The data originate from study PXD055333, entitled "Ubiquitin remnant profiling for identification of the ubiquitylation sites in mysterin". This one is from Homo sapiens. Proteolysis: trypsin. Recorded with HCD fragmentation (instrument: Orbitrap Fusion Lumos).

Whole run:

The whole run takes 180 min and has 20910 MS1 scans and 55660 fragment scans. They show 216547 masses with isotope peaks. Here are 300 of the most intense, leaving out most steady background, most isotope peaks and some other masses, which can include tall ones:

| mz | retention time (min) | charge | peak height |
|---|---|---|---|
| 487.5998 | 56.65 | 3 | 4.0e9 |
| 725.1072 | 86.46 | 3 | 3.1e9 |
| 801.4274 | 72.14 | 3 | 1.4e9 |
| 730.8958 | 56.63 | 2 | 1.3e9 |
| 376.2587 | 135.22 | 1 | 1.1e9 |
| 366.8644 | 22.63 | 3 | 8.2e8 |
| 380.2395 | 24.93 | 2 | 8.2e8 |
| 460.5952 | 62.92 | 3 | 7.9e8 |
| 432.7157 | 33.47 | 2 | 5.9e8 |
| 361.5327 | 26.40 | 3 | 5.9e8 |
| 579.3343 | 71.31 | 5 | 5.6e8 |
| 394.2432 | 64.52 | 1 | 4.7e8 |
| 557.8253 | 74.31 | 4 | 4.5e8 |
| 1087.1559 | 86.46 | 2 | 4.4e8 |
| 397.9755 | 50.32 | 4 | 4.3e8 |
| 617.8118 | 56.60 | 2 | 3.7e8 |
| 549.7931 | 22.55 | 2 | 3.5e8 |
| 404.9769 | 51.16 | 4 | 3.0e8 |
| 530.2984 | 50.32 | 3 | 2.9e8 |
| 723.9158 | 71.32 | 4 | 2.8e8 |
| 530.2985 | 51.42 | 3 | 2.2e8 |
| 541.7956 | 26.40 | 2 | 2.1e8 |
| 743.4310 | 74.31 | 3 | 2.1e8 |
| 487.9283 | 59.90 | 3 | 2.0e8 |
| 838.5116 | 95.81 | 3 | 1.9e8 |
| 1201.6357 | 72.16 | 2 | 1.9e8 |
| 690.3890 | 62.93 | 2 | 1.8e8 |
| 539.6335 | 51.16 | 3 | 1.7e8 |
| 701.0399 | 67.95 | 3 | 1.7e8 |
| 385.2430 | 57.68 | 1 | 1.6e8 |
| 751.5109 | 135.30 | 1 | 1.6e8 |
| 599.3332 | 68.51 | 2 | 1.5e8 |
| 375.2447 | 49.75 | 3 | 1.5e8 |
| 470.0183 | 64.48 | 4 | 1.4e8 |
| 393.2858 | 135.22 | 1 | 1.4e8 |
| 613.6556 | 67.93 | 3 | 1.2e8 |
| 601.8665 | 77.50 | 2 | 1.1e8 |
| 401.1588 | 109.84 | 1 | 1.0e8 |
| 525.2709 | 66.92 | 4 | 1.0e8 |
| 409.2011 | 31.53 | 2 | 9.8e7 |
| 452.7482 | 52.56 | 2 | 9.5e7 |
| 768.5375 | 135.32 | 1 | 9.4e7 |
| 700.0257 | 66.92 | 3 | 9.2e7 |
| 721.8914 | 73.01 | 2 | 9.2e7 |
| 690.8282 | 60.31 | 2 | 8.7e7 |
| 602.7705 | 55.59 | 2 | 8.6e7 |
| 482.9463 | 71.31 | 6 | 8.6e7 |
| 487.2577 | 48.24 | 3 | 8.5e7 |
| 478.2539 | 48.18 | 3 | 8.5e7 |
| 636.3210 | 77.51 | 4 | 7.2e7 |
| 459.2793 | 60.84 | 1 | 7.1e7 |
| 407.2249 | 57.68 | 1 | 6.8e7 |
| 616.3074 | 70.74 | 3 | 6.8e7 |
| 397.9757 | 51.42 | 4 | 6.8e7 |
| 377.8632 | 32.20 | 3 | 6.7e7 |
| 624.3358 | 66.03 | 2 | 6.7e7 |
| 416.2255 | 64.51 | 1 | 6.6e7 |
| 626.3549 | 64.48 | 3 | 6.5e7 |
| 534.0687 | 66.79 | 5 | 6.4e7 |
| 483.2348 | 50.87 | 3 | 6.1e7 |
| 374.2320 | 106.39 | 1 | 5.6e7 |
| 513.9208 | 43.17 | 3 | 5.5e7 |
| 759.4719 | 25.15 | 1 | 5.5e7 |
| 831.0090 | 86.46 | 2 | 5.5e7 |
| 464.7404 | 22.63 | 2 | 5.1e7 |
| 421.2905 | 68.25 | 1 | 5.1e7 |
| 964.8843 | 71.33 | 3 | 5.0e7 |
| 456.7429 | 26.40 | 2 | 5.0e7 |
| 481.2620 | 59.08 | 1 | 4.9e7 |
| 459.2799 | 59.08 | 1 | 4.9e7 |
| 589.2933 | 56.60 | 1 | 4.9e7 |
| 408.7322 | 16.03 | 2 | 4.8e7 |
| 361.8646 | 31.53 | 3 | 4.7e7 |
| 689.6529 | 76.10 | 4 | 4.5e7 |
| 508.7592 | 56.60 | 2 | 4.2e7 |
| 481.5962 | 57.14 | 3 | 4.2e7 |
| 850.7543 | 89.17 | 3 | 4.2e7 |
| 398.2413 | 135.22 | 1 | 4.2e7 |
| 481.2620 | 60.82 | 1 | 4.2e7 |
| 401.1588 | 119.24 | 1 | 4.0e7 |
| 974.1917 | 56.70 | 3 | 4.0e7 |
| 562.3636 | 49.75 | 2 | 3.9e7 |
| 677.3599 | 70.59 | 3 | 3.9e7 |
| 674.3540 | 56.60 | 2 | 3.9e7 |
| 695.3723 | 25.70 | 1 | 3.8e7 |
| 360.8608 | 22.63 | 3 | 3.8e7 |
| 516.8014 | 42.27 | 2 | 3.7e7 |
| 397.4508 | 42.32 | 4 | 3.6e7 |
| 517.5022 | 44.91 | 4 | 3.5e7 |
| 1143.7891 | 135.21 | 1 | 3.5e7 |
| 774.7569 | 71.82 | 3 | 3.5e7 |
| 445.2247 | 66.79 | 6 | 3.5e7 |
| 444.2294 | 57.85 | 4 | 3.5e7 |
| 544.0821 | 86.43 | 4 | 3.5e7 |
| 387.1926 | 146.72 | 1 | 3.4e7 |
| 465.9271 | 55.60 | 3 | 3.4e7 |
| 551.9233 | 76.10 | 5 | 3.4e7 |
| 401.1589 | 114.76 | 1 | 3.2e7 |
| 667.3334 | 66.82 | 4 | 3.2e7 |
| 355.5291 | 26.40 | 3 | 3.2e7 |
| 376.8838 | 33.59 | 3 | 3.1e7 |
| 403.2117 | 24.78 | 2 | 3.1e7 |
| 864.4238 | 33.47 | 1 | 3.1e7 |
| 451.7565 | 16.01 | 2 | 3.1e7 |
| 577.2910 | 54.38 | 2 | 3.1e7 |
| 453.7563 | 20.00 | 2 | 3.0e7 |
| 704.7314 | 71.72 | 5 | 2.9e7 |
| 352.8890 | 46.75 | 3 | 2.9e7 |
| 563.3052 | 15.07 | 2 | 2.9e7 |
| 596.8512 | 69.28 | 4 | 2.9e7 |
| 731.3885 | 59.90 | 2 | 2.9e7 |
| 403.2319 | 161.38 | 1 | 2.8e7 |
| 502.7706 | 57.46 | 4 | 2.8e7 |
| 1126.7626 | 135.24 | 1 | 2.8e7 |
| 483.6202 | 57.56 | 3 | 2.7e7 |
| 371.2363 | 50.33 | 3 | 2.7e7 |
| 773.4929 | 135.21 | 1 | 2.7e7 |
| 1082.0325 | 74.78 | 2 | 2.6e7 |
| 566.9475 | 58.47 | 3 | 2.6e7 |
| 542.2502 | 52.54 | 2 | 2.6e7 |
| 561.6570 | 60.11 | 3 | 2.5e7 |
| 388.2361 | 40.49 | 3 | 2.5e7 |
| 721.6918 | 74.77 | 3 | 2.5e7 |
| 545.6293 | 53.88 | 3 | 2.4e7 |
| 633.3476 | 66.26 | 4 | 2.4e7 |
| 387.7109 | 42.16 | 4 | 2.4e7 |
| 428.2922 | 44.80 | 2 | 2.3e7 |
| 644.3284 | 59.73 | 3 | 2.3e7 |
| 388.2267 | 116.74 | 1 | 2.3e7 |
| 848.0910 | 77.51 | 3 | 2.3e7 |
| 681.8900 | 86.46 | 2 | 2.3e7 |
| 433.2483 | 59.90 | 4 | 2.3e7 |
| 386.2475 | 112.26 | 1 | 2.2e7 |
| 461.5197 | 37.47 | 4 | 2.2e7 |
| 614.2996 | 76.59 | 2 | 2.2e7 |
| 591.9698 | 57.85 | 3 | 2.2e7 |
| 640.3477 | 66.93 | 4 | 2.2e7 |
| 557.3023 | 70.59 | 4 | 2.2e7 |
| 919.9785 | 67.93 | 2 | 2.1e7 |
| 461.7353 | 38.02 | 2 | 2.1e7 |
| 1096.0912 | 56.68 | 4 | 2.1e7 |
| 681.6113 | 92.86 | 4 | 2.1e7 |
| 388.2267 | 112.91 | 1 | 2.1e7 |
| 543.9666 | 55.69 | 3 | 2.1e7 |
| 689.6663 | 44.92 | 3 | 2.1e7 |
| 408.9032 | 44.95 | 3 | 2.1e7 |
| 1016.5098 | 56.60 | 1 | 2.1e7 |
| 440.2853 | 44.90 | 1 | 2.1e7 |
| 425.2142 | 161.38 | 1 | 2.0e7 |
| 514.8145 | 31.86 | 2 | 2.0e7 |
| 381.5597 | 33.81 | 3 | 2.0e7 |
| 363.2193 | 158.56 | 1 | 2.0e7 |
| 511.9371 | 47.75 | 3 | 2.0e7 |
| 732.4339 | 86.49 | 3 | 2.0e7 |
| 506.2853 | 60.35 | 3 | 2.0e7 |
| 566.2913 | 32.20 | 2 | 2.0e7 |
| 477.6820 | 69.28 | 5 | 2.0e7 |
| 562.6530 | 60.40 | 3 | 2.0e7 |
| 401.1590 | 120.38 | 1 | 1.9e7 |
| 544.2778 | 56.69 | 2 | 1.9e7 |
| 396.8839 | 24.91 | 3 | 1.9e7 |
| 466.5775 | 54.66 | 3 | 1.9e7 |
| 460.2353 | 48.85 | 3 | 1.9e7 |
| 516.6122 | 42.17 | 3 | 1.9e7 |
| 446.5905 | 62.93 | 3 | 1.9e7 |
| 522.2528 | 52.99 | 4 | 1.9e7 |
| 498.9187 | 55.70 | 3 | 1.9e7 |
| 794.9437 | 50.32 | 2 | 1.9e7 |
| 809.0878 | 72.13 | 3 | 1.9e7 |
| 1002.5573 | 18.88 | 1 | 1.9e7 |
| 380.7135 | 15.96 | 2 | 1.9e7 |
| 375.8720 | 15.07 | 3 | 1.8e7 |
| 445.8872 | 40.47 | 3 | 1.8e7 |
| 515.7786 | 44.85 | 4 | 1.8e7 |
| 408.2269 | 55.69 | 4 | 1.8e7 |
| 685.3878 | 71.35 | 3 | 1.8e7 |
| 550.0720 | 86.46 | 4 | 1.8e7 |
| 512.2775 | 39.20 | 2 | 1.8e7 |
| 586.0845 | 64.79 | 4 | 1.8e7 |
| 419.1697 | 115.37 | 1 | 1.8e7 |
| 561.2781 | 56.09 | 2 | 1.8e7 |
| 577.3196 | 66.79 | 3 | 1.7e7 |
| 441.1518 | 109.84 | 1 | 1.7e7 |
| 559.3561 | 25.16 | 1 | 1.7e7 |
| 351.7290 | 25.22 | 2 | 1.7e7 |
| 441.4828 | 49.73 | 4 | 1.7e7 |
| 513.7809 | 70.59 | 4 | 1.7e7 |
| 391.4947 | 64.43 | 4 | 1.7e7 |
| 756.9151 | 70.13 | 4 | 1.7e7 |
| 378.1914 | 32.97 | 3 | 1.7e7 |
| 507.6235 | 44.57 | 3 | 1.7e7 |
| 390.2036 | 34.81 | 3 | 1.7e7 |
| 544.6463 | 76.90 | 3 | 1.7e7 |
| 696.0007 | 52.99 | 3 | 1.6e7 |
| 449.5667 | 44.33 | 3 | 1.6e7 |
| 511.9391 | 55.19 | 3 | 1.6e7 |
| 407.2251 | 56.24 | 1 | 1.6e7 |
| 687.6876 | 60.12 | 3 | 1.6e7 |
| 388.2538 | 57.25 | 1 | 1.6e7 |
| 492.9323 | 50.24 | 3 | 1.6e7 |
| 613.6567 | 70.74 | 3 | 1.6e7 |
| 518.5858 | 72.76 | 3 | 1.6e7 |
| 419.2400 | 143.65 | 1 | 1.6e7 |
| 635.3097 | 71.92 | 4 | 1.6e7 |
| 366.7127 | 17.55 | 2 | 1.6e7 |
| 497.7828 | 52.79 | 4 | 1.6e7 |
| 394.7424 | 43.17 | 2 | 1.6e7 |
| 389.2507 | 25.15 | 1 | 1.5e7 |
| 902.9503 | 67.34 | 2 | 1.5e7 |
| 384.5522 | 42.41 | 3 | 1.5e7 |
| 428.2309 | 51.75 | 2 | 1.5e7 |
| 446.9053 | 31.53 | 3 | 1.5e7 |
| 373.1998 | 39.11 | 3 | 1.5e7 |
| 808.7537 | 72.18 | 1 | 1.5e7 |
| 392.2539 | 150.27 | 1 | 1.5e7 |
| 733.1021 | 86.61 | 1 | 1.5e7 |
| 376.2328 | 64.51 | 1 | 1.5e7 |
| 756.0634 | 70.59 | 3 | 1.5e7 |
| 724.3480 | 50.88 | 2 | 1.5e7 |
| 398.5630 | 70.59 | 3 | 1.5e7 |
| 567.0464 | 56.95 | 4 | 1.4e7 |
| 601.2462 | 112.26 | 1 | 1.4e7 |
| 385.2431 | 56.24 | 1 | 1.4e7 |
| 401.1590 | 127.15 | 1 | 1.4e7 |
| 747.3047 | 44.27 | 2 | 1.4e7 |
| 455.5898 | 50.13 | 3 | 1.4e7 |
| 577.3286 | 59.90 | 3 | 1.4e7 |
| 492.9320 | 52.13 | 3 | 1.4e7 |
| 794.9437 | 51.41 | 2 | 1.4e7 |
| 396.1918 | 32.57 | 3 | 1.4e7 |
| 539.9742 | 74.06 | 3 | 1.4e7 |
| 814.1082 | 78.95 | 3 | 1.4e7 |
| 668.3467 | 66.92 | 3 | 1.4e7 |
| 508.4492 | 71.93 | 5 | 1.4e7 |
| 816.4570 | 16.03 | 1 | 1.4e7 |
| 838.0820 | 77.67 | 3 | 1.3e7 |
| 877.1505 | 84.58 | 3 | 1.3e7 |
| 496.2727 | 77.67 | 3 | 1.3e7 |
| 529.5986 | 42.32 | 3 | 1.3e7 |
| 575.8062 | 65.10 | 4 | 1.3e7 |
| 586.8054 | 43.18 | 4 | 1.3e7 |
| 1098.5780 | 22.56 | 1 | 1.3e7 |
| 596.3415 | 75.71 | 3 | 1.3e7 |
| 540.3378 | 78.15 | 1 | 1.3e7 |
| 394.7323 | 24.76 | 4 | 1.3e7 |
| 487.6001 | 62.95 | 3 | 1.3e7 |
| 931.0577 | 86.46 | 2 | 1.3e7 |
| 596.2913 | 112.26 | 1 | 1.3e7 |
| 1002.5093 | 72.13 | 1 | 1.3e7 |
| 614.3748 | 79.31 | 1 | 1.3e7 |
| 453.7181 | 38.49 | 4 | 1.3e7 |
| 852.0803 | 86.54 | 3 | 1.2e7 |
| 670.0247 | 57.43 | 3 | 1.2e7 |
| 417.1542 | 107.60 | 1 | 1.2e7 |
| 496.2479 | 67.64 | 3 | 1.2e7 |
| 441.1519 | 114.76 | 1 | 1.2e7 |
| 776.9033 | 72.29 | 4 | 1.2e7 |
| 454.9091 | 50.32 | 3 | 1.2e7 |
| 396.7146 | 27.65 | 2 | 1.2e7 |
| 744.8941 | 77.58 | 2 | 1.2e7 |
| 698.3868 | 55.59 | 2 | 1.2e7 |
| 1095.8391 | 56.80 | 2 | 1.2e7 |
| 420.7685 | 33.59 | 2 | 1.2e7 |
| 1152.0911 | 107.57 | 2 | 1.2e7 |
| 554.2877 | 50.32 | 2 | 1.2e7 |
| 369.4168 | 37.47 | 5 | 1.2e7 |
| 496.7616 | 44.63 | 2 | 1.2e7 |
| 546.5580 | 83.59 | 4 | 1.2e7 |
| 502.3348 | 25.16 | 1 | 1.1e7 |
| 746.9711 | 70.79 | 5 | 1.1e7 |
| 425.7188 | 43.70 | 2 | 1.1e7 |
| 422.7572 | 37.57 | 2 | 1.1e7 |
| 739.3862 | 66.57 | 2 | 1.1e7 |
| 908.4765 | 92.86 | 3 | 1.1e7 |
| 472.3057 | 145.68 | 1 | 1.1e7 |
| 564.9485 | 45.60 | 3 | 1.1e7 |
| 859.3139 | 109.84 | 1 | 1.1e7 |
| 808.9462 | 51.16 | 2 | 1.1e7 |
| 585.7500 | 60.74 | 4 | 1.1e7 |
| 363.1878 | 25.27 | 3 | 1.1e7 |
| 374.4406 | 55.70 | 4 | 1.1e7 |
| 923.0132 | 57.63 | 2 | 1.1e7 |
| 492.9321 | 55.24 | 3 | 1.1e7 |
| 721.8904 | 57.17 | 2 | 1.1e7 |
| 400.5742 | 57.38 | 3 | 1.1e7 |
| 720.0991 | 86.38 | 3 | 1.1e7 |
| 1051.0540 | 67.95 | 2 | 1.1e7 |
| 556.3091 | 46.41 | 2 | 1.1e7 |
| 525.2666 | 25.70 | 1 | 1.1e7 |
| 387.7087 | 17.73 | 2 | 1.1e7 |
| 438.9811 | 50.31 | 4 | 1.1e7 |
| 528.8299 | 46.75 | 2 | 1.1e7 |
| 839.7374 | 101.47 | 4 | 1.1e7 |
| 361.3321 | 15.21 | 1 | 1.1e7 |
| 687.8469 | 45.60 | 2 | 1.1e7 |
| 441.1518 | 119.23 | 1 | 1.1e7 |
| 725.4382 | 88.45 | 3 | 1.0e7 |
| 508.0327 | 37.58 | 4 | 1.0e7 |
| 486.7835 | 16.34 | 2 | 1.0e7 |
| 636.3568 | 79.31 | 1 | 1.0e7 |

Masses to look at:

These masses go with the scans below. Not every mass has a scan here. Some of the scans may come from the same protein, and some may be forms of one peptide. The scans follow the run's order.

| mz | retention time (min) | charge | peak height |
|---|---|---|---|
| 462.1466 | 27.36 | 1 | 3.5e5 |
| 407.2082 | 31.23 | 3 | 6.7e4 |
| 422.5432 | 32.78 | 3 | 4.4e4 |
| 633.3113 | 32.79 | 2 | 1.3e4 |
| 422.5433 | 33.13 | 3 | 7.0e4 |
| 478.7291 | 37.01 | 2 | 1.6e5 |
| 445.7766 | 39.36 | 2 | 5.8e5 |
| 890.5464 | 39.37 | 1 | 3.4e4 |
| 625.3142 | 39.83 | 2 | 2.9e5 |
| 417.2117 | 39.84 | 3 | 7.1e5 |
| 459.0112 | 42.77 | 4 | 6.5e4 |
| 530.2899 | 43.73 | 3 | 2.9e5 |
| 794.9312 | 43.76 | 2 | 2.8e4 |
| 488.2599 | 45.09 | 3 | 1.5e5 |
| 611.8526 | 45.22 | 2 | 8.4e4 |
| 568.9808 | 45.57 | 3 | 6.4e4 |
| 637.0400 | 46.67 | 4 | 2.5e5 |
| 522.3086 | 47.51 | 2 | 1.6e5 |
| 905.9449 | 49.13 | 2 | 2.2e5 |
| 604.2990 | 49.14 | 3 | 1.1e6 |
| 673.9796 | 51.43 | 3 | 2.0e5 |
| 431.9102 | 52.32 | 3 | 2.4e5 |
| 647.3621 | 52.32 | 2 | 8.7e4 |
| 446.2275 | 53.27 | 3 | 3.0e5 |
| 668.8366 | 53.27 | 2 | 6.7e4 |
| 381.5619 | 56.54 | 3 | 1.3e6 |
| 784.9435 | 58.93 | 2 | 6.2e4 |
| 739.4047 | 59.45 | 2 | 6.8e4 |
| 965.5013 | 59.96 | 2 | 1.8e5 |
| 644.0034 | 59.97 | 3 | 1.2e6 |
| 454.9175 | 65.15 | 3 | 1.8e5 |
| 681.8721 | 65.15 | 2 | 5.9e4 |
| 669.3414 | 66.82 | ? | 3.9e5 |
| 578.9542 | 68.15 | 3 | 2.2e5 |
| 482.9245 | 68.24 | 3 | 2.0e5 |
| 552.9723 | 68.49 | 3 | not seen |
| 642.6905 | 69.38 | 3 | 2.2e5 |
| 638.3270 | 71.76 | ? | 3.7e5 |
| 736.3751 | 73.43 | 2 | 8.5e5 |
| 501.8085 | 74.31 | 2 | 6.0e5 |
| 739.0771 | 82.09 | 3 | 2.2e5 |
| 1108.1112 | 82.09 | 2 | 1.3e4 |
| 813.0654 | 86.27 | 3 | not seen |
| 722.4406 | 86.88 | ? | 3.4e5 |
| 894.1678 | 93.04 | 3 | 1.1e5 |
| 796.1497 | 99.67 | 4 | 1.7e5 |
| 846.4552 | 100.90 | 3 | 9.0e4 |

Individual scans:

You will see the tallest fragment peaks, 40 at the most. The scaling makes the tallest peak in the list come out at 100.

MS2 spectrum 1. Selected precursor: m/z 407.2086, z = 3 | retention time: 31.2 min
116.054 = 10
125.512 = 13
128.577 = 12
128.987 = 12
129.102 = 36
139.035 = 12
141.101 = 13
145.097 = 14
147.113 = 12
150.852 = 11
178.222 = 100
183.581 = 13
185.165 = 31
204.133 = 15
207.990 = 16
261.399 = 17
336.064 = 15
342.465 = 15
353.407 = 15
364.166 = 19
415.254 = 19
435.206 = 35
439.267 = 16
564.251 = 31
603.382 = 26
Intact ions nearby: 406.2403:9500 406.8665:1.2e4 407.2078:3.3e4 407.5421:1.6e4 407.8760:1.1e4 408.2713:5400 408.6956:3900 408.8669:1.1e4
Putative IDs:
#1 K[+114.0429]LTAQEAC[+57.0215]GK (very high, 99%)
Peaks accounted for: 129.102 is y1-H2O, 147.113 is y1, 204.133 is y2, 364.166 is y3, 435.206 is y4, 439.267 is b3-H2O, 564.251 is y5

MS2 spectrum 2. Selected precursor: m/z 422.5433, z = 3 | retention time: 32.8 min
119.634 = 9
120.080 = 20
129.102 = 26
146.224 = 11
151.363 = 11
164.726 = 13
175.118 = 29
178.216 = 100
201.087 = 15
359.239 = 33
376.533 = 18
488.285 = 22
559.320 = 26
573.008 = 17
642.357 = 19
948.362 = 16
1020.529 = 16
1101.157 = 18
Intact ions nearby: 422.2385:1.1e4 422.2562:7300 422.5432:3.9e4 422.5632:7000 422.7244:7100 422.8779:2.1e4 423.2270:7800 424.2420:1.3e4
Putative IDs:
#1 ESTK[+114.0429]M[+15.9949]AEAIR (high, 90%)
Peaks accounted for: 175.118 is y1, 359.239 is y3, 488.285 is y4, 559.320 is y5, 642.357 is y6-CH4SO

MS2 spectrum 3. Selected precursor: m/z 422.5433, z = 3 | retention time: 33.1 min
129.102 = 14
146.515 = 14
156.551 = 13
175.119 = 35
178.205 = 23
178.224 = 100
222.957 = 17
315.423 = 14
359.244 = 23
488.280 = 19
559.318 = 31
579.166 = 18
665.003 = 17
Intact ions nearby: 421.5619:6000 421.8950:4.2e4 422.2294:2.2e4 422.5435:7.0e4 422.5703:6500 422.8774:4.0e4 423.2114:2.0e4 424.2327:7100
Same precursor as scan 2 and at about the same time. Recurring here: that scan's y1, y3, y4 and y5.
Putative IDs:
#1 ESTK[+114.0429]M[+15.9949]AEAIR (high, 90%)
Peaks accounted for: 175.119 is y1, 359.244 is y3, 488.280 is y4, 559.318 is y5

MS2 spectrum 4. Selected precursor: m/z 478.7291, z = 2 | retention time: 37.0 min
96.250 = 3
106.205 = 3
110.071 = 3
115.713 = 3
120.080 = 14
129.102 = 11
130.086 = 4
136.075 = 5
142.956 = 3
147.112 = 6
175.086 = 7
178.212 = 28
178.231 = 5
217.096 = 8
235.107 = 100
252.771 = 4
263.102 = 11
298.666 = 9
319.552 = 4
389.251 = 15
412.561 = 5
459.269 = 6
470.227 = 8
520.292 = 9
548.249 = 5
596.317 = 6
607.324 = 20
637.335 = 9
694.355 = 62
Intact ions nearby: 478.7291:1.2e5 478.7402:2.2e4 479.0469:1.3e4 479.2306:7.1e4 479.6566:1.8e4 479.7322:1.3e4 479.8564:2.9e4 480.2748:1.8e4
Putative IDs:
#1 DFSSMK[+114.0429]K (very high, 99%)
Peaks accounted for: 120.080 is F immonium, 129.102 is y1-H2O, 130.086 is y1-NH3, 147.112 is y1, 235.107 is a2, 263.102 is b2, 389.251 is y2, 520.292 is y3, 548.249 is int. SSMK[+114.0429], 607.324 is y4, 694.355 is y5

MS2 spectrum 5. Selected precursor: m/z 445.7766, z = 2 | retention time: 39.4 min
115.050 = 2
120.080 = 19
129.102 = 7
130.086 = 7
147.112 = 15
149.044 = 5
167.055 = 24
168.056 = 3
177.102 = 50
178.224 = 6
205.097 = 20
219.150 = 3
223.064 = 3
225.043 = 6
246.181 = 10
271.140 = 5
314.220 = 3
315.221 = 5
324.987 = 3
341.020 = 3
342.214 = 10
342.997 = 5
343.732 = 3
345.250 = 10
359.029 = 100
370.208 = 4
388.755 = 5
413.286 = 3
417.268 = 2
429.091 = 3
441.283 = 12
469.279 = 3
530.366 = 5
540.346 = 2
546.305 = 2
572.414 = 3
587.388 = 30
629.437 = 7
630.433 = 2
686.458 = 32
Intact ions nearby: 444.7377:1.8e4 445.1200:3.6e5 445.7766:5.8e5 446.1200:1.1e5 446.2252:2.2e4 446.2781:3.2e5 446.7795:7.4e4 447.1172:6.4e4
Putative IDs:
#1 GFVK[+114.0429]VVK (very high, 99%)
Peaks accounted for: 120.080 is F immonium, 129.102 is y1-H2O, 130.086 is y1-NH3, 147.112 is y1, 177.102 is a2, 205.097 is b2, 246.181 is y2, 314.220 is int. VK[+114.0429]-CO, 342.214 is int. VK[+114.0429], 343.732 is y5^2+, 345.250 is y3, 417.268 is y6^2+, 441.283 is int. VK[+114.0429]V, 546.305 is b4, 587.388 is y4, 686.458 is y5

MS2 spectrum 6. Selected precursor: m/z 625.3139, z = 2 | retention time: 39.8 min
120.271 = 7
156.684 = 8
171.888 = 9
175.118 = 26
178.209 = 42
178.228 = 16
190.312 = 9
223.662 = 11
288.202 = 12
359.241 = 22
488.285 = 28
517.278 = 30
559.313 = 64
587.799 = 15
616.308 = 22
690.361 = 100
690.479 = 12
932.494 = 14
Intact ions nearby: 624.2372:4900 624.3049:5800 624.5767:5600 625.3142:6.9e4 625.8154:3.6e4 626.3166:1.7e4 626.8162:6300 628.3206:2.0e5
Compared with scan 2, the neutral mass is about 15.99 Da lighter. Shared peaks include that scan's y1, y3, y4 and y5.
Putative IDs:
#1 ESTK[+114.0429]MAEAIR (very high, 99%)
Peaks accounted for: 175.118 is y1, 288.202 is y2, 359.241 is y3, 488.285 is y4, 517.278 is y8^2+, 559.313 is y5, 616.308 is prec-H2O^2+, 690.361 is y6, 932.494 is y7

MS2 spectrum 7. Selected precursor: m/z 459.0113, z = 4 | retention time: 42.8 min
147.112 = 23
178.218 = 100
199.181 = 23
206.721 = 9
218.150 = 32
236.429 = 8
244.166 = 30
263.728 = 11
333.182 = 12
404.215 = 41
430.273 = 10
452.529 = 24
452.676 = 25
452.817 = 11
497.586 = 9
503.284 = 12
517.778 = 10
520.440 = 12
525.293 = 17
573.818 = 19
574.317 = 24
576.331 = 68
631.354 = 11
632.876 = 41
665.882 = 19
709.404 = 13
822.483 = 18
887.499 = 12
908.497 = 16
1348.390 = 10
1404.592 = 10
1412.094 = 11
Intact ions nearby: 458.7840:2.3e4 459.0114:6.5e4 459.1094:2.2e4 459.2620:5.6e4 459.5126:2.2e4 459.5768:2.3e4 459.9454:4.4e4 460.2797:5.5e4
Putative IDs:
#1 K[+114.0429]IVKEAHEPLAVADAK (moderate, 70%)
#2 KIVK[+114.0429]EAHEPLAVADAK (very low, 30%)
The site of the modification is ambiguous.
Peaks accounted for, assuming the first: 147.112 is y1, 218.150 is y2, 333.182 is y3, 404.215 is y4, 503.284 is y5, 525.293 is b8^2+, 573.818 is b9^2+, 574.317 is y6, 665.882 is b11^2+

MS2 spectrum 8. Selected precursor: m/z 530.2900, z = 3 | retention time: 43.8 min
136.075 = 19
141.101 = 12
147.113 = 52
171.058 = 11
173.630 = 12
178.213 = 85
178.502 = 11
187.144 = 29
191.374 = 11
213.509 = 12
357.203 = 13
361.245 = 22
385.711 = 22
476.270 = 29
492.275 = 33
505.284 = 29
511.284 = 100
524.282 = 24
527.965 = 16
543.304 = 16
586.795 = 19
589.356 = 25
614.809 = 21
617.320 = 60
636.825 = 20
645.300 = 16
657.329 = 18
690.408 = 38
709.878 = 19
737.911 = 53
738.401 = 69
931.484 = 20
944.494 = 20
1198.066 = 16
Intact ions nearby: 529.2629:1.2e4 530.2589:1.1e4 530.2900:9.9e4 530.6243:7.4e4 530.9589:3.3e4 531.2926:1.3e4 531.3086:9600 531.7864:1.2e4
Putative IDs:
#1 LK[+114.0429]REEETLDTIK (very high, 99%)
Peaks accounted for: 147.113 is y1, 361.245 is y3, 385.711 is b5^2+, 476.270 is y4, 524.282 is prec-H2O^3+, 589.356 is y5, 614.809 is b9^2+, 617.320 is y10^2+, 657.329 is int. K[+114.0429]REE, 690.408 is y6, 738.401 is y11^2+

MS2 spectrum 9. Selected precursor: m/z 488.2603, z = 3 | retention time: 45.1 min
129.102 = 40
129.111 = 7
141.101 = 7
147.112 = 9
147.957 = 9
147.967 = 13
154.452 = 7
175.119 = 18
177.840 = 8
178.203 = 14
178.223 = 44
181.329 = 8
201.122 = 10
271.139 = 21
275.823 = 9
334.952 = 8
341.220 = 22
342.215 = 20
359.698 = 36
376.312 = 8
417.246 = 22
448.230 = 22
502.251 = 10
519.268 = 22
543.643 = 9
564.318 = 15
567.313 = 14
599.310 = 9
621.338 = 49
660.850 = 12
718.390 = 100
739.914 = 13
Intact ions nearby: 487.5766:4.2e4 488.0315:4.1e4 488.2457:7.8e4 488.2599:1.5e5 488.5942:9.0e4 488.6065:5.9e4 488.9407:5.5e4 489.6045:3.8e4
Putative IDs:
#1 VK[+114.0429]TSSQPGFLER (very high, 99%)
Peaks accounted for: 175.119 is y1, 342.215 is b2, 359.698 is y6^2+, 417.246 is y3, 502.251 is y9-NH3^2+, 564.318 is y4, 621.338 is y5, 718.390 is y6

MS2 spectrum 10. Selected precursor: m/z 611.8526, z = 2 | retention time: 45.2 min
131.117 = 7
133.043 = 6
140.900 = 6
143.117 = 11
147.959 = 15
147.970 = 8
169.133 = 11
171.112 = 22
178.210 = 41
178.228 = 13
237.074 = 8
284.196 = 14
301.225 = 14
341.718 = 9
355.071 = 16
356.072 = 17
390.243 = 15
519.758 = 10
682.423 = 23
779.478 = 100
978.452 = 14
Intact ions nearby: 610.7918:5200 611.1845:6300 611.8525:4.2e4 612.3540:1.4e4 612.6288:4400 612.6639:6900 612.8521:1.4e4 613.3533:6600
Putative IDs:
#1 AVLC[+57.0215]PPPVK[+114.0429]K (moderate, 75%)
#2 AVLC[+57.0215]PPPVKK[+114.0429] (very low, 15%)
The site of the modification is ambiguous.
Peaks accounted for, assuming the first: 133.043 is C(cam) immonium, 143.117 is a2, 171.112 is b2, 284.196 is b3, 341.718 is y5^2+, 390.243 is y6^2+, 682.423 is y5, 779.478 is y6

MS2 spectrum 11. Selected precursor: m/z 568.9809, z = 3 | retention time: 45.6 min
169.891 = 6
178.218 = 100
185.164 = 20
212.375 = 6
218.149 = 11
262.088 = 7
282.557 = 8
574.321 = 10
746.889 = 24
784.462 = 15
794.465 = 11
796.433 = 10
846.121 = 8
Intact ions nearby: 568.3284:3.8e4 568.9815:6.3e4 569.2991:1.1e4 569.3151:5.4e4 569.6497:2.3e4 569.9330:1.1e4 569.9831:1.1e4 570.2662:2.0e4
Putative IDs:
#1 IVK[+114.0429]EAHEPLAVADAK (high, 90%)
Peaks accounted for: 185.164 is a2, 218.149 is y2, 574.321 is y6, 746.889 is y13^2+, 784.462 is y8, 796.433 is y14^2+

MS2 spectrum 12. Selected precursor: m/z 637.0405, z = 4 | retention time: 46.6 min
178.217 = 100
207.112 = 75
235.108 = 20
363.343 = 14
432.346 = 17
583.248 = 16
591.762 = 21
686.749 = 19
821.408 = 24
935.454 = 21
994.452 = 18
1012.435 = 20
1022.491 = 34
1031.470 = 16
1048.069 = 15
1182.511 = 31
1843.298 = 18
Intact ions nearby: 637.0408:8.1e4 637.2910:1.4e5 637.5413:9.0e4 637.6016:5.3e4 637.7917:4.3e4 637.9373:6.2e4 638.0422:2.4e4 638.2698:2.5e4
Putative IDs:
#1 AYSPLHGGSGSYSVC[+57.0215]SNSDTK[+114.0429]TR (low, 60%)
Peaks accounted for: 207.112 is a2, 235.108 is b2, 583.248 is y9-NH3^2+, 591.762 is y9^2+, 821.408 is y6, 935.454 is y7, 1022.491 is y8, 1182.511 is y9

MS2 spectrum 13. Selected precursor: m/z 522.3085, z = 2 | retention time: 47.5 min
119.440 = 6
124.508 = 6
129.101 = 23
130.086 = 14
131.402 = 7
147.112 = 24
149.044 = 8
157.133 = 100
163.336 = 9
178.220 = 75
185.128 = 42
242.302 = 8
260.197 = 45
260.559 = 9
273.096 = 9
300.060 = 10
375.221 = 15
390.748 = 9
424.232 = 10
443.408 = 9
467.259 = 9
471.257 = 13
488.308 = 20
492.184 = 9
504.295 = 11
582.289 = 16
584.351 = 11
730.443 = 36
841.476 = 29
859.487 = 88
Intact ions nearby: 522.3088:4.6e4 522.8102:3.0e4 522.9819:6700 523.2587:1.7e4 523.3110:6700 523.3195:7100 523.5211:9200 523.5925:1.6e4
Putative IDs:
#1 ALEK[+114.0429]IDLK (very high, 99%)
Peaks accounted for: 129.101 is y1-H2O, 130.086 is y1-NH3, 147.112 is y1, 157.133 is a2, 185.128 is b2, 260.197 is y2, 375.221 is y3, 471.257 is int. K[+114.0429]ID, 488.308 is y4, 730.443 is y5, 841.476 is y6-H2O, 859.487 is y6

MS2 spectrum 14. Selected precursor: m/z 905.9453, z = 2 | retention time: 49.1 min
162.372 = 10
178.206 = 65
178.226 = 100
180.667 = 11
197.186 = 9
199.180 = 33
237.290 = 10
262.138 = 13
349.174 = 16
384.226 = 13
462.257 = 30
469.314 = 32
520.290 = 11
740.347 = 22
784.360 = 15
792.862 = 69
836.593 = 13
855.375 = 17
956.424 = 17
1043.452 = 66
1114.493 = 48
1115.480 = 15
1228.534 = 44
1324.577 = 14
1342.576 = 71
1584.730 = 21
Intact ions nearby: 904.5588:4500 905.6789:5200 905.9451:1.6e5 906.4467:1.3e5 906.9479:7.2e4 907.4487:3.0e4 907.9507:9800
Putative IDs:
#1 LIK[+114.0429]NNASTDYDLSDK (very high, 99%)
Peaks accounted for: 199.180 is a2, 262.138 is y2, 349.174 is y3, 462.257 is y4, 469.314 is b3, 740.347 is y6, 792.862 is y13^2+, 855.375 is y7, 956.424 is y8, 1043.452 is y9, 1114.493 is y10, 1228.534 is y11, 1324.577 is y12-H2O, 1342.576 is y12, 1584.730 is y13

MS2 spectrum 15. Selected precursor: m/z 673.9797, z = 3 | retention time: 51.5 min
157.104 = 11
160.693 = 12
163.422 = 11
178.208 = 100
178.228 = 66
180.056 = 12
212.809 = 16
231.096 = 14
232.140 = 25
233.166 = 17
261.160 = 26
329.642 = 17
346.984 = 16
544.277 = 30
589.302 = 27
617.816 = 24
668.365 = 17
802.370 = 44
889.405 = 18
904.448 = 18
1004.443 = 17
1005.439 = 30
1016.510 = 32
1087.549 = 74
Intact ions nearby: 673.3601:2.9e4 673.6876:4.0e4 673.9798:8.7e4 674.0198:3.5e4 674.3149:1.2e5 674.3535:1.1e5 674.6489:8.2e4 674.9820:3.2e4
Putative IDs:
#1 TEK[+114.0429]SGSIGAADSPENWEK (low, 60%)
Peaks accounted for: 231.096 is b2, 802.370 is y6, 889.405 is y7, 1004.443 is y8, 1016.510 is b10

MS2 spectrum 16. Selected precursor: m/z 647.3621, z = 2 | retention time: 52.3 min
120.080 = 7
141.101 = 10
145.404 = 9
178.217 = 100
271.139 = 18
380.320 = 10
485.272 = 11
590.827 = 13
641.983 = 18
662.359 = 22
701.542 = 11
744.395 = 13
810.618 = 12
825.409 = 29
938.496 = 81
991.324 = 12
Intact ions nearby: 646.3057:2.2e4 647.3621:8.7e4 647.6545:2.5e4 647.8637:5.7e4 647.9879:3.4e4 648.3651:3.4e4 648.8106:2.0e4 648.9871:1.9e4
Putative IDs:
#1 IK[+114.0429]LYSESLAR (high, 90%)
Peaks accounted for: 590.827 is y9^2+, 662.359 is y6, 825.409 is y7, 938.496 is y8

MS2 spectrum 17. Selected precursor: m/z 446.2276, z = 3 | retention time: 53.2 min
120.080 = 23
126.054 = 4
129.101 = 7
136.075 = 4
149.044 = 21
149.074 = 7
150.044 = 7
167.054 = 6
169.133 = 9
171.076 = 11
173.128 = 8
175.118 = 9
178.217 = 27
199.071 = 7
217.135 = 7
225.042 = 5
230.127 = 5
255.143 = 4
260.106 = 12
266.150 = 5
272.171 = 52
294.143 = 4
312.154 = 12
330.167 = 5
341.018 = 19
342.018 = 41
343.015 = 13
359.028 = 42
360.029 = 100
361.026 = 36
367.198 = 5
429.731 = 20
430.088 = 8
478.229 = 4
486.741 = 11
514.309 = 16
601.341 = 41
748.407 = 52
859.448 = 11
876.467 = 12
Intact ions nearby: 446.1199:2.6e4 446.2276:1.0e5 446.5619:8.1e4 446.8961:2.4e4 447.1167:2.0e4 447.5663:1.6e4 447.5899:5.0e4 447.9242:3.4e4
Putative IDs:
#1 ESLMQFSK[+114.0429]PR (very high, 99%)
Peaks accounted for: 120.080 is F immonium, 175.118 is y1, 199.071 is b2-H2O, 255.143 is y2-NH3, 272.171 is y2, 312.154 is b3-H2O, 330.167 is b3, 429.731 is y6-H2O^2+, 514.309 is y3, 601.341 is y4, 748.407 is y5, 859.448 is y6-NH3, 876.467 is y6

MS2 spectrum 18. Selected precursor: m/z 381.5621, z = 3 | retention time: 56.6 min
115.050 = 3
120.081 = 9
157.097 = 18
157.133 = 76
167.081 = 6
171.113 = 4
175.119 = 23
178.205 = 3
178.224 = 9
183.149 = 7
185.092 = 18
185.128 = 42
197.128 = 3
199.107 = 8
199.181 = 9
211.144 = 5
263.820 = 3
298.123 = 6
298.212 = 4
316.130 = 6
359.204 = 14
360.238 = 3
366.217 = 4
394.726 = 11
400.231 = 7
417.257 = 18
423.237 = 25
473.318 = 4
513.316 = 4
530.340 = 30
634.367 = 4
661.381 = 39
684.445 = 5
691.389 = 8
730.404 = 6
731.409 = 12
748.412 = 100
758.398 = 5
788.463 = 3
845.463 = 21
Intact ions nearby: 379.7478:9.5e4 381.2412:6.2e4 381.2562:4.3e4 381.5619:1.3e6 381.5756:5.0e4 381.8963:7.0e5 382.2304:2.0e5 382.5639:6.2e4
Putative IDs:
#1 ALLPSMIK[+114.0429]R (very high, 99%)
Peaks accounted for: 157.097 is int. PS-CO, 157.133 is a2, 167.081 is int. PS-H2O, 175.119 is y1, 183.149 is int. LP-CO, 185.092 is int. PS, 185.128 is b2, 211.144 is int. LP, 298.123 is int. PSM-H2O, 298.212 is b3, 316.130 is int. PSM, 400.231 is y2-NH3, 417.257 is y2, 423.237 is y6^2+, 513.316 is y3-NH3, 530.340 is y3, 661.381 is y4, 730.404 is y5-H2O, 748.412 is y5, 845.463 is y6

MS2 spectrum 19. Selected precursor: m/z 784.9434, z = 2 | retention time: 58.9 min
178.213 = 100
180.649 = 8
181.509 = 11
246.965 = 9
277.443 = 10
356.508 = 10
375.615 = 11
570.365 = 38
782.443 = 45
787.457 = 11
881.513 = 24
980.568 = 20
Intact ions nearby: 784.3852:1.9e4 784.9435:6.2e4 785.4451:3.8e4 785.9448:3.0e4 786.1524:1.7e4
Putative IDs:
#1 FAQK[+114.0429]VVPDPNVIK (high, 90%)
Peaks accounted for: 570.365 is y5, 782.443 is y7, 787.457 is b6, 881.513 is y8, 980.568 is y9

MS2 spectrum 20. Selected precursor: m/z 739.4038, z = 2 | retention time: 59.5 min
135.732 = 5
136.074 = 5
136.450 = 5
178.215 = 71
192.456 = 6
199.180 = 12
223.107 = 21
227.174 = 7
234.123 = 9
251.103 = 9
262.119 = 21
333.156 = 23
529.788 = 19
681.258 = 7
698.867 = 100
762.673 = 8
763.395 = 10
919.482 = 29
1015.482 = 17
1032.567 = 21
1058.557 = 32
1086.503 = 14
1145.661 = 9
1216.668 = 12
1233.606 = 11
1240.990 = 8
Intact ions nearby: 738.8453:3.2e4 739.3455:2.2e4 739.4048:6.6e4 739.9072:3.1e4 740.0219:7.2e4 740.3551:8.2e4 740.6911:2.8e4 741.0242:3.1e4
Putative IDs:
#1 NFALLGVGTSK[+114.0429]EK (high, 85%)
#2 NFALLGVGTSKEK[+114.0429] (very low, 5%)
The site of the modification is ambiguous.
Peaks accounted for, assuming the first: 234.123 is a2, 262.119 is b2, 333.156 is b3, 763.395 is y6, 919.482 is y8, 1032.567 is y9, 1145.661 is y10

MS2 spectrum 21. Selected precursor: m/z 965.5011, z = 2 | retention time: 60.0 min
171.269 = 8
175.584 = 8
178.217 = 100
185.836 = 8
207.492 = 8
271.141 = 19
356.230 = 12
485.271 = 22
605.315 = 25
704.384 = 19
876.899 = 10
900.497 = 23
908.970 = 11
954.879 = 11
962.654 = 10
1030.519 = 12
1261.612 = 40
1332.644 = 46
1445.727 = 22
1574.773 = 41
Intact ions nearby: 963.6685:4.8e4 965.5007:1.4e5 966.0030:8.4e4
Putative IDs:
#1 IK[+114.0429]ELASC[+57.0215]NPVVLEESK (very high, 99%)
Peaks accounted for: 356.230 is b2, 485.271 is b3, 605.315 is y5, 704.384 is y6, 900.497 is y8, 908.970 is y15^2+, 1030.519 is b8, 1261.612 is y11, 1332.644 is y12, 1445.727 is y13, 1574.773 is y14

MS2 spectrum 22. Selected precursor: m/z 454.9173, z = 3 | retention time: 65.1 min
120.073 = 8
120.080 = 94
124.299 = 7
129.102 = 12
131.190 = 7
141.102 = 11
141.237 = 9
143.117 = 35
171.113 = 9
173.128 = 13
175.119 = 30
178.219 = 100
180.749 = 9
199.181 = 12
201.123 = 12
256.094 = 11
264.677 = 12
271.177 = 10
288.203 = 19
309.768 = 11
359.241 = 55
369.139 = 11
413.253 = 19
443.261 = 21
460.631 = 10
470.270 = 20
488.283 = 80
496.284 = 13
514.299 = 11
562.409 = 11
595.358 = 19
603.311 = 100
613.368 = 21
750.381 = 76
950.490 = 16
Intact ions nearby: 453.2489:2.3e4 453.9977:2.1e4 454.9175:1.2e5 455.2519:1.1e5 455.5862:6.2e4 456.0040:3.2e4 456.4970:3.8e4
Putative IDs:
#1 GLK[+114.0429]TVFDEAIR (very high, 99%)
Peaks accounted for: 120.080 is F immonium, 143.117 is a2, 171.113 is b2, 173.128 is int. TV-CO, 175.119 is y1, 201.123 is int. TV, 271.177 is y2-NH3, 288.203 is y2, 359.241 is y3, 413.253 is b3, 443.261 is int. K[+114.0429]TV, 470.270 is y4-H2O, 488.283 is y4, 496.284 is b4-H2O, 514.299 is b4, 595.358 is b5-H2O, 603.311 is y5, 613.368 is b5, 750.381 is y6, 950.490 is y8

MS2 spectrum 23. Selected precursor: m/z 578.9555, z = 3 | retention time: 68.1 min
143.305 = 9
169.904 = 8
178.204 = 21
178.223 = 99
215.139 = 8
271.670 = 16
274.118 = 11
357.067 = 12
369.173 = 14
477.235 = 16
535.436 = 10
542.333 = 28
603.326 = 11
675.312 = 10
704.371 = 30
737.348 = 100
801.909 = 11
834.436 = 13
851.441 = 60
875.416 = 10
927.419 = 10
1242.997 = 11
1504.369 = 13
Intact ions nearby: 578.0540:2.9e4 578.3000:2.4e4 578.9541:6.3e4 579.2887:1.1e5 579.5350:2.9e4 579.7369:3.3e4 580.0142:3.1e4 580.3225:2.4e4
Putative IDs:
#1 K[+114.0429]IYANFFPYGDASK (high, 90%)
Peaks accounted for: 369.173 is y7^2+, 477.235 is y5, 704.371 is b5, 737.348 is y7, 851.441 is b6

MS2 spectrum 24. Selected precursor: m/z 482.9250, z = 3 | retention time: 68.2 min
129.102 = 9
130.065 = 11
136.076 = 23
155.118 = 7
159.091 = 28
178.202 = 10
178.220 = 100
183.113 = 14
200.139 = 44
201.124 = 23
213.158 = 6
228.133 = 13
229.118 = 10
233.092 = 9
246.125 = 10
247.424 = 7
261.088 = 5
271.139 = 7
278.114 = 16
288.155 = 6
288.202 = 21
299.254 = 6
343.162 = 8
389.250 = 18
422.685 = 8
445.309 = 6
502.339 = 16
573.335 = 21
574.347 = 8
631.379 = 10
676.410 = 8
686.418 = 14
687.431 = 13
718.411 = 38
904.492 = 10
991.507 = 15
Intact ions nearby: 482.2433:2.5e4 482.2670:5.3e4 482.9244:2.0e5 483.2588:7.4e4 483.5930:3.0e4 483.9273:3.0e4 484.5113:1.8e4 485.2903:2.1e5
Putative IDs:
#1 NLDLSWSELK[+114.0429]K (high, 95%)
Peaks accounted for: 129.102 is y1-H2O, 159.091 is W immonium, 200.139 is a2, 228.133 is b2, 343.162 is b3, 389.250 is y2, 502.339 is y3, 631.379 is y4, 718.411 is y5, 904.492 is y6, 991.507 is y7

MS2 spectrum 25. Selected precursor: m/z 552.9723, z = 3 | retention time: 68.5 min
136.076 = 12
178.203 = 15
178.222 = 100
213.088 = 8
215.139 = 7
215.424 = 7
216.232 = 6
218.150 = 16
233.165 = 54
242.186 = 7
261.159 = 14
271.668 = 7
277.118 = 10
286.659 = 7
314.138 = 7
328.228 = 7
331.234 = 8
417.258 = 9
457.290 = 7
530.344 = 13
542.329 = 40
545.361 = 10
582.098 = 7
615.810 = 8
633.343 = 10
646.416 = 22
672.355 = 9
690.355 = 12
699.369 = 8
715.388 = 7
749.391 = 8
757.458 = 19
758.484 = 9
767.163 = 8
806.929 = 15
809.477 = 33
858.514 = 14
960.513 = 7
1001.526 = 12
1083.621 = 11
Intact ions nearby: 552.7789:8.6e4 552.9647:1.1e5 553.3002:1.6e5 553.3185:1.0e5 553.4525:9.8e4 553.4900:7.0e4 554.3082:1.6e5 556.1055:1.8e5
Putative IDs:
#1 QNLESNLTNLIK[+114.0429]R (high, 90%)
Peaks accounted for: 417.258 is y2, 530.344 is y3, 757.458 is y5, 858.514 is y6

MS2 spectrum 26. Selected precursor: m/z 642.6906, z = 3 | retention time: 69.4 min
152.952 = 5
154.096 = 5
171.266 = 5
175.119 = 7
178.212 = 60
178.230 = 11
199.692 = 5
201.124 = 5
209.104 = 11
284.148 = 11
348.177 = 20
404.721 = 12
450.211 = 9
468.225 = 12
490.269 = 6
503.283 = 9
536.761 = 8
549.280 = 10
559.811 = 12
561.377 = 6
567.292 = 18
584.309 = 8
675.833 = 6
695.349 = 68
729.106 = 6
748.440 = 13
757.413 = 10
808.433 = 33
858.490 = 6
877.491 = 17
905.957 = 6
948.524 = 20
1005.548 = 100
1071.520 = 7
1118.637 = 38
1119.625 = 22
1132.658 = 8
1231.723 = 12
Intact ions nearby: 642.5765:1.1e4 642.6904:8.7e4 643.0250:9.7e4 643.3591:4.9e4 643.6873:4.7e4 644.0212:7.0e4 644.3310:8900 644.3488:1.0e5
Putative IDs:
#1 HAASTVQILGAEK[+114.0429]ALFR (very high, 99%)
Peaks accounted for: 175.119 is y1, 201.124 is int. TV, 209.104 is b2, 284.148 is b6^2+, 348.177 is b7^2+, 404.721 is b8^2+, 450.211 is b5-H2O, 468.225 is b5, 503.283 is y8^2+, 549.280 is b6-H2O, 567.292 is b6, 695.349 is b7, 748.440 is y5, 808.433 is b8, 877.491 is y6, 948.524 is y7, 1005.548 is y8, 1118.637 is y9, 1231.723 is y10

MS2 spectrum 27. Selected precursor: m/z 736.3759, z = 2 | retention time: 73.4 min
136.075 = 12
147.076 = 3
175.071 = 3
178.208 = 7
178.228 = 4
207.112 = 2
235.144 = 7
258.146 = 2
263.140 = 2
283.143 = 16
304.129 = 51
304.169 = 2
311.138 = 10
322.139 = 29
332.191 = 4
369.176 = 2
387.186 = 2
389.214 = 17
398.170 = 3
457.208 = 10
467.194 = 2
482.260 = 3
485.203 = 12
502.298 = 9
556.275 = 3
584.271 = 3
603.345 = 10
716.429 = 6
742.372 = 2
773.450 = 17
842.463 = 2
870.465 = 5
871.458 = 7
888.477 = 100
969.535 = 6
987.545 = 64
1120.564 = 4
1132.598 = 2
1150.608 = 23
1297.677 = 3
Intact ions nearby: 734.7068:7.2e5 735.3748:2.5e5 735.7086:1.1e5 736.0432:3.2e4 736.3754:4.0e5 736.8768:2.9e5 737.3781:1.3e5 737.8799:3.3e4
Putative IDs: no reliable match

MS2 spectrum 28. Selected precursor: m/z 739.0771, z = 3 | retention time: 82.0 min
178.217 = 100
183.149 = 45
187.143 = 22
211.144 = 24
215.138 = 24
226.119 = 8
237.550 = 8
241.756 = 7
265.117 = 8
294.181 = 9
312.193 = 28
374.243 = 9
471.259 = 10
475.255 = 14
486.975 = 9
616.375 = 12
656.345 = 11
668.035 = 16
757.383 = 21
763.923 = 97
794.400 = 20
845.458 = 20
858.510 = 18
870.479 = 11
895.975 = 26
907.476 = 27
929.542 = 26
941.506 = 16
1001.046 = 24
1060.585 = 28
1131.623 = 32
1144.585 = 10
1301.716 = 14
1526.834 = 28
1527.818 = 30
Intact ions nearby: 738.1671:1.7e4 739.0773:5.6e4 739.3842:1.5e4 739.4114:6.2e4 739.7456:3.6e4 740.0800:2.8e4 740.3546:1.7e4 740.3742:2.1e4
Putative IDs:
#1 LTPITYPQGLAMAK[+114.0429]EIGAVK (very high, 99%)
Peaks accounted for: 183.149 is int. PI-CO, 187.143 is a2, 211.144 is int. PI, 215.138 is b2, 226.119 is int. PQ, 265.117 is int. TY, 294.181 is b3-H2O, 312.193 is b3, 374.243 is y4, 475.255 is int. PITY, 616.375 is y6, 763.923 is y14^2+, 845.458 is y15^2+, 858.510 is y7, 895.975 is y16^2+, 929.542 is y8, 941.506 is b17-NH3^2+, 1001.046 is y18^2+, 1060.585 is y9, 1131.623 is y10, 1301.716 is y12, 1526.834 is y14

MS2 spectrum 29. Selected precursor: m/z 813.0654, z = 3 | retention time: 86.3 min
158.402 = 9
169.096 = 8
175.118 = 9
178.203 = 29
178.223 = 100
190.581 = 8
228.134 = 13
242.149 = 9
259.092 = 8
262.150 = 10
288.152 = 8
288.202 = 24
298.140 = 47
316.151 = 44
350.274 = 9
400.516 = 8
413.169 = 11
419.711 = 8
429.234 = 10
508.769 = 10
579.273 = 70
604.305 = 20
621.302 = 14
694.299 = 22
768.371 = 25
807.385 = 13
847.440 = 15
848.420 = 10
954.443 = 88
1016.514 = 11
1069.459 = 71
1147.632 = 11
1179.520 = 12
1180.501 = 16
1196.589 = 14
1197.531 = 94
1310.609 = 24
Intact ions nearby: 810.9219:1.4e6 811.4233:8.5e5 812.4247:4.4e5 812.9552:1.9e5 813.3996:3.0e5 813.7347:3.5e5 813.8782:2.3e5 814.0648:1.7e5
Putative IDs:
#1 VGAEELTADQNLK[+114.0429]FIDPFC[+57.0215]R (high, 90%)
Peaks accounted for: 175.118 is y1, 228.134 is b3, 579.273 is y4, 694.299 is y5, 807.385 is y6, 954.443 is y7, 1196.589 is y8
Likely also present: DSLLQDGEFSMDLR, 2+, precursor 813.38. Ions: 288.202 is y2, 316.151 is b3, 429.234 is b4, 621.302 is y5, 768.371 is y6, 1069.459 is y9, 1310.609 is y11

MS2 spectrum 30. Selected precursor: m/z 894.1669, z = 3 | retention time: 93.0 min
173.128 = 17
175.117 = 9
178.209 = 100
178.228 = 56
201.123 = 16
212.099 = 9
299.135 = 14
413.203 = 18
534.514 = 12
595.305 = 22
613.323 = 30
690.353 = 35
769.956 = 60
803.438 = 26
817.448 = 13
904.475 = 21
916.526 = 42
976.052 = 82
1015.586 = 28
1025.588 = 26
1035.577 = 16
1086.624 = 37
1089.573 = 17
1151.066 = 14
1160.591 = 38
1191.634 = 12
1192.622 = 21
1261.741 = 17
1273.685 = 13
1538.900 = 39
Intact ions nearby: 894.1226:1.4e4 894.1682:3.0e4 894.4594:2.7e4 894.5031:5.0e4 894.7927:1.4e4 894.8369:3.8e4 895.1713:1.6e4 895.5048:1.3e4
Putative IDs:
#1 SLETSLVPLSDPK[+114.0429]LAVLITNSNVR (high, 90%)
Peaks accounted for: 173.128 is a2, 175.117 is y1, 201.123 is b2, 413.203 is b4-H2O, 613.323 is b6-H2O, 690.353 is y6, 769.956 is y13^2+, 803.438 is y7, 916.526 is y8, 976.052 is y17^2+, 1015.586 is y9, 1025.588 is y18^2+, 1086.624 is y10, 1538.900 is y13

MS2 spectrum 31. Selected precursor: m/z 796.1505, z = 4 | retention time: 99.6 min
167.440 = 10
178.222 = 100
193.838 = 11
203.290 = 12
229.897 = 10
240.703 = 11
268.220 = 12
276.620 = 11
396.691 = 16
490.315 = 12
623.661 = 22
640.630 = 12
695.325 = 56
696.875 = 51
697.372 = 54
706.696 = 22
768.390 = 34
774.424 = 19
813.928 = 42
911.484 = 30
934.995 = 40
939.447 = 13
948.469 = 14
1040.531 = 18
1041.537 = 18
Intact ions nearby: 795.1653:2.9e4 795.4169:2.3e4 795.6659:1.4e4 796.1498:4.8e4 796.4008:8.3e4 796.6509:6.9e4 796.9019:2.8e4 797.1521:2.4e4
Putative IDs:
#1 PPEEEIPFC[+57.0215]TLK[+114.0429]SFPAAIEHTIQWAR (high, 90%)
Peaks accounted for: 623.661 is y15^3+, 695.325 is b6, 696.875 is y12^2+, 697.372 is y12^2+ M+1, 774.424 is y6, 813.928 is y14^2+, 911.484 is y7, 934.995 is y15^2+, 939.447 is b8, 1040.531 is y8, 1041.537 is y8 M+1

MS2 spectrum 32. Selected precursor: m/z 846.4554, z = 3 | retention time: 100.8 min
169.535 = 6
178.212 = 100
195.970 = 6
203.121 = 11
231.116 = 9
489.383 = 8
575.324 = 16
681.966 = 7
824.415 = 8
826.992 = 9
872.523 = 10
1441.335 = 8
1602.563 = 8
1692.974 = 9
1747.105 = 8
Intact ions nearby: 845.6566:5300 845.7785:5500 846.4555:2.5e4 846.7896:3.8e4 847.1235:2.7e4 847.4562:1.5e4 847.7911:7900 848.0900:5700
Putative IDs:
#1 VMETNYFGPVALTK[+114.0429]ALLPSMIK (low, 60%)
Peaks accounted for: 203.121 is a2, 231.116 is b2, 575.324 is y5, 824.415 is b14-H2O^2+, 826.992 is y15^2+, 872.523 is y8

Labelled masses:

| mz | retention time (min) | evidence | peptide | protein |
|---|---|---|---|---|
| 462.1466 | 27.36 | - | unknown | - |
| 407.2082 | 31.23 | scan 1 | K[+114.0429]LTAQEAC[+57.0215]GK | CDYL |
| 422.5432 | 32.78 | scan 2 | ESTK[+114.0429]M[+15.9949]AEAIR | CDYL |
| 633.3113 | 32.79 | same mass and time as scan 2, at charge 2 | ESTK[+114.0429]M[+15.9949]AEAIR | CDYL |
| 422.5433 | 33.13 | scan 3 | ESTK[+114.0429]M[+15.9949]AEAIR | CDYL |
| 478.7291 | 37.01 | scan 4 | DFSSMK[+114.0429]K | RPL3 |
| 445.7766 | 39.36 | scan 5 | GFVK[+114.0429]VVK | RPL5 |
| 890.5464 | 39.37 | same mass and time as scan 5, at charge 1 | GFVK[+114.0429]VVK | RPL5 |
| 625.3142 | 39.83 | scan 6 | ESTK[+114.0429]MAEAIR | CDYL |
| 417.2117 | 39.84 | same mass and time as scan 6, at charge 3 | ESTK[+114.0429]MAEAIR | CDYL |
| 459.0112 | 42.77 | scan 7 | K[+114.0429]IVKEAHEPLAVADAK (site uncertain) | NOP58 |
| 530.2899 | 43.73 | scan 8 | LK[+114.0429]REEETLDTIK | DDX19A (or a close relative) |
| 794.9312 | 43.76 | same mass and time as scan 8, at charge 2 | LK[+114.0429]REEETLDTIK | DDX19A (or a close relative) |
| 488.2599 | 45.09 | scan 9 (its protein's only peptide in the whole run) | VK[+114.0429]TSSQPGFLER | TMEM43 (rests on one peptide) |
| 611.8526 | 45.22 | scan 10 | AVLC[+57.0215]PPPVK[+114.0429]K (site uncertain) | RAC1 (or a close relative) |
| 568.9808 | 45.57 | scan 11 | IVK[+114.0429]EAHEPLAVADAK | NOP58 |
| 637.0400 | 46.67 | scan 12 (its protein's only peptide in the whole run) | AYSPLHGGSGSYSVC[+57.0215]SNSDTK[+114.0429]TR (uncertain) | SARAF, if the peptide is right (rests on one peptide) |
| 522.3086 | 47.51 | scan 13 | ALEK[+114.0429]IDLK | RPL3 |
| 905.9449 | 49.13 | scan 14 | LIK[+114.0429]NNASTDYDLSDK | RPL3 |
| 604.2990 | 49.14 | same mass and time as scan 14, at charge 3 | LIK[+114.0429]NNASTDYDLSDK | RPL3 |
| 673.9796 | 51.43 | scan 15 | TEK[+114.0429]SGSIGAADSPENWEK (uncertain) | HMCES, if the peptide is right |
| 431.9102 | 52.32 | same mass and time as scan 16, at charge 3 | IK[+114.0429]LYSESLAR | GDI2 (or a close relative) |
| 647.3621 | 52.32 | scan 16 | IK[+114.0429]LYSESLAR | GDI2 (or a close relative) |
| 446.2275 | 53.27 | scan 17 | ESLMQFSK[+114.0429]PR | UPF1 |
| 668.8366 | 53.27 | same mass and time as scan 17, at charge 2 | ESLMQFSK[+114.0429]PR | UPF1 |
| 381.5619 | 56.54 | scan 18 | ALLPSMIK[+114.0429]R | DHRS7B |
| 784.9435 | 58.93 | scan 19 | FAQK[+114.0429]VVPDPNVIK | DDX19A (or a close relative) |
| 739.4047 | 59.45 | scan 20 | NFALLGVGTSK[+114.0429]EK (site uncertain) | UBA6 |
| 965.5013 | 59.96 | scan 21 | IK[+114.0429]ELASC[+57.0215]NPVVLEESK | CDYL |
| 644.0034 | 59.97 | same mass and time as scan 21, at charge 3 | IK[+114.0429]ELASC[+57.0215]NPVVLEESK | CDYL |
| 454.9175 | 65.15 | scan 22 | GLK[+114.0429]TVFDEAIR | RAC1 (or a close relative) |
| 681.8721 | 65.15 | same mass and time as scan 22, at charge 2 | GLK[+114.0429]TVFDEAIR | RAC1 (or a close relative) |
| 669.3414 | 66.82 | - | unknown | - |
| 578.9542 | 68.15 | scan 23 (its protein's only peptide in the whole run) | K[+114.0429]IYANFFPYGDASK | HPCA (or a close relative) (rests on one peptide) |
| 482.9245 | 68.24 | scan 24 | NLDLSWSELK[+114.0429]K | NUP160 |
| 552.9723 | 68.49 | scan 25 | QNLESNLTNLIK[+114.0429]R | MID1 |
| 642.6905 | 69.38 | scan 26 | HAASTVQILGAEK[+114.0429]ALFR | NOP58 |
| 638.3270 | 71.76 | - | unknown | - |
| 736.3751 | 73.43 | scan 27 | unknown | - |
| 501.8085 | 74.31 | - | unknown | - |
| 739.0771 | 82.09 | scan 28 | LTPITYPQGLAMAK[+114.0429]EIGAVK | RAC1 |
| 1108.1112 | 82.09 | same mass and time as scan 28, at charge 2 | LTPITYPQGLAMAK[+114.0429]EIGAVK | RAC1 |
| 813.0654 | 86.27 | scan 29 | VGAEELTADQNLK[+114.0429]FIDPFC[+57.0215]R | RRP1 |
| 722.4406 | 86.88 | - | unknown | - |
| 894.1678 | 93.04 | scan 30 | SLETSLVPLSDPK[+114.0429]LAVLITNSNVR | GALK1 |
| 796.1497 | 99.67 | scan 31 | PPEEEIPFC[+57.0215]TLK[+114.0429]SFPAAIEHTIQWAR | UBA6 |
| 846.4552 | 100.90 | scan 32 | VMETNYFGPVALTK[+114.0429]ALLPSMIK (uncertain) | DHRS7B, if the peptide is right |

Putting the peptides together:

- Scans 1, 2, 3, 6 and 21: 3 peptides of Chromodomain Y-like protein (CDYL, Q9Y232). These scans cover residues 419-428, 508-517 and 537-552 of its 598 residues.
- Scans 4, 13 and 14: 3 peptides of Large ribosomal subunit protein uL3 (RPL3, P39023). These scans cover residues 149-155, 298-312 and 359-366 of its 403 residues.
- Scans 7, 11 and 26: 3 peptides of Nucleolar protein 58 (NOP58, Q9Y2X3). These scans cover residues 78-93 and 311-327 of its 529 residues.
- Scans 8 and 19: 2 peptides of ATP-dependent RNA helicase DDX19A (DDX19A, Q9NUU7). These scans cover residues 283-307 of its 478 residues. Each could also come from a close relative.
- Scans 10, 22 and 28: 3 peptides of Ras-related C3 botulinum toxin substrate 1 (RAC1, P63000). These scans cover residues 134-153 and 164-184 of its 192 residues. 2 of the peptides could also come from a close relative.
- Scans 20 and 31: 2 peptides of Ubiquitin-like modifier-activating enzyme 6 (UBA6, A0AVT1). These scans cover residues 478-490 and 617-642 of its 1052 residues.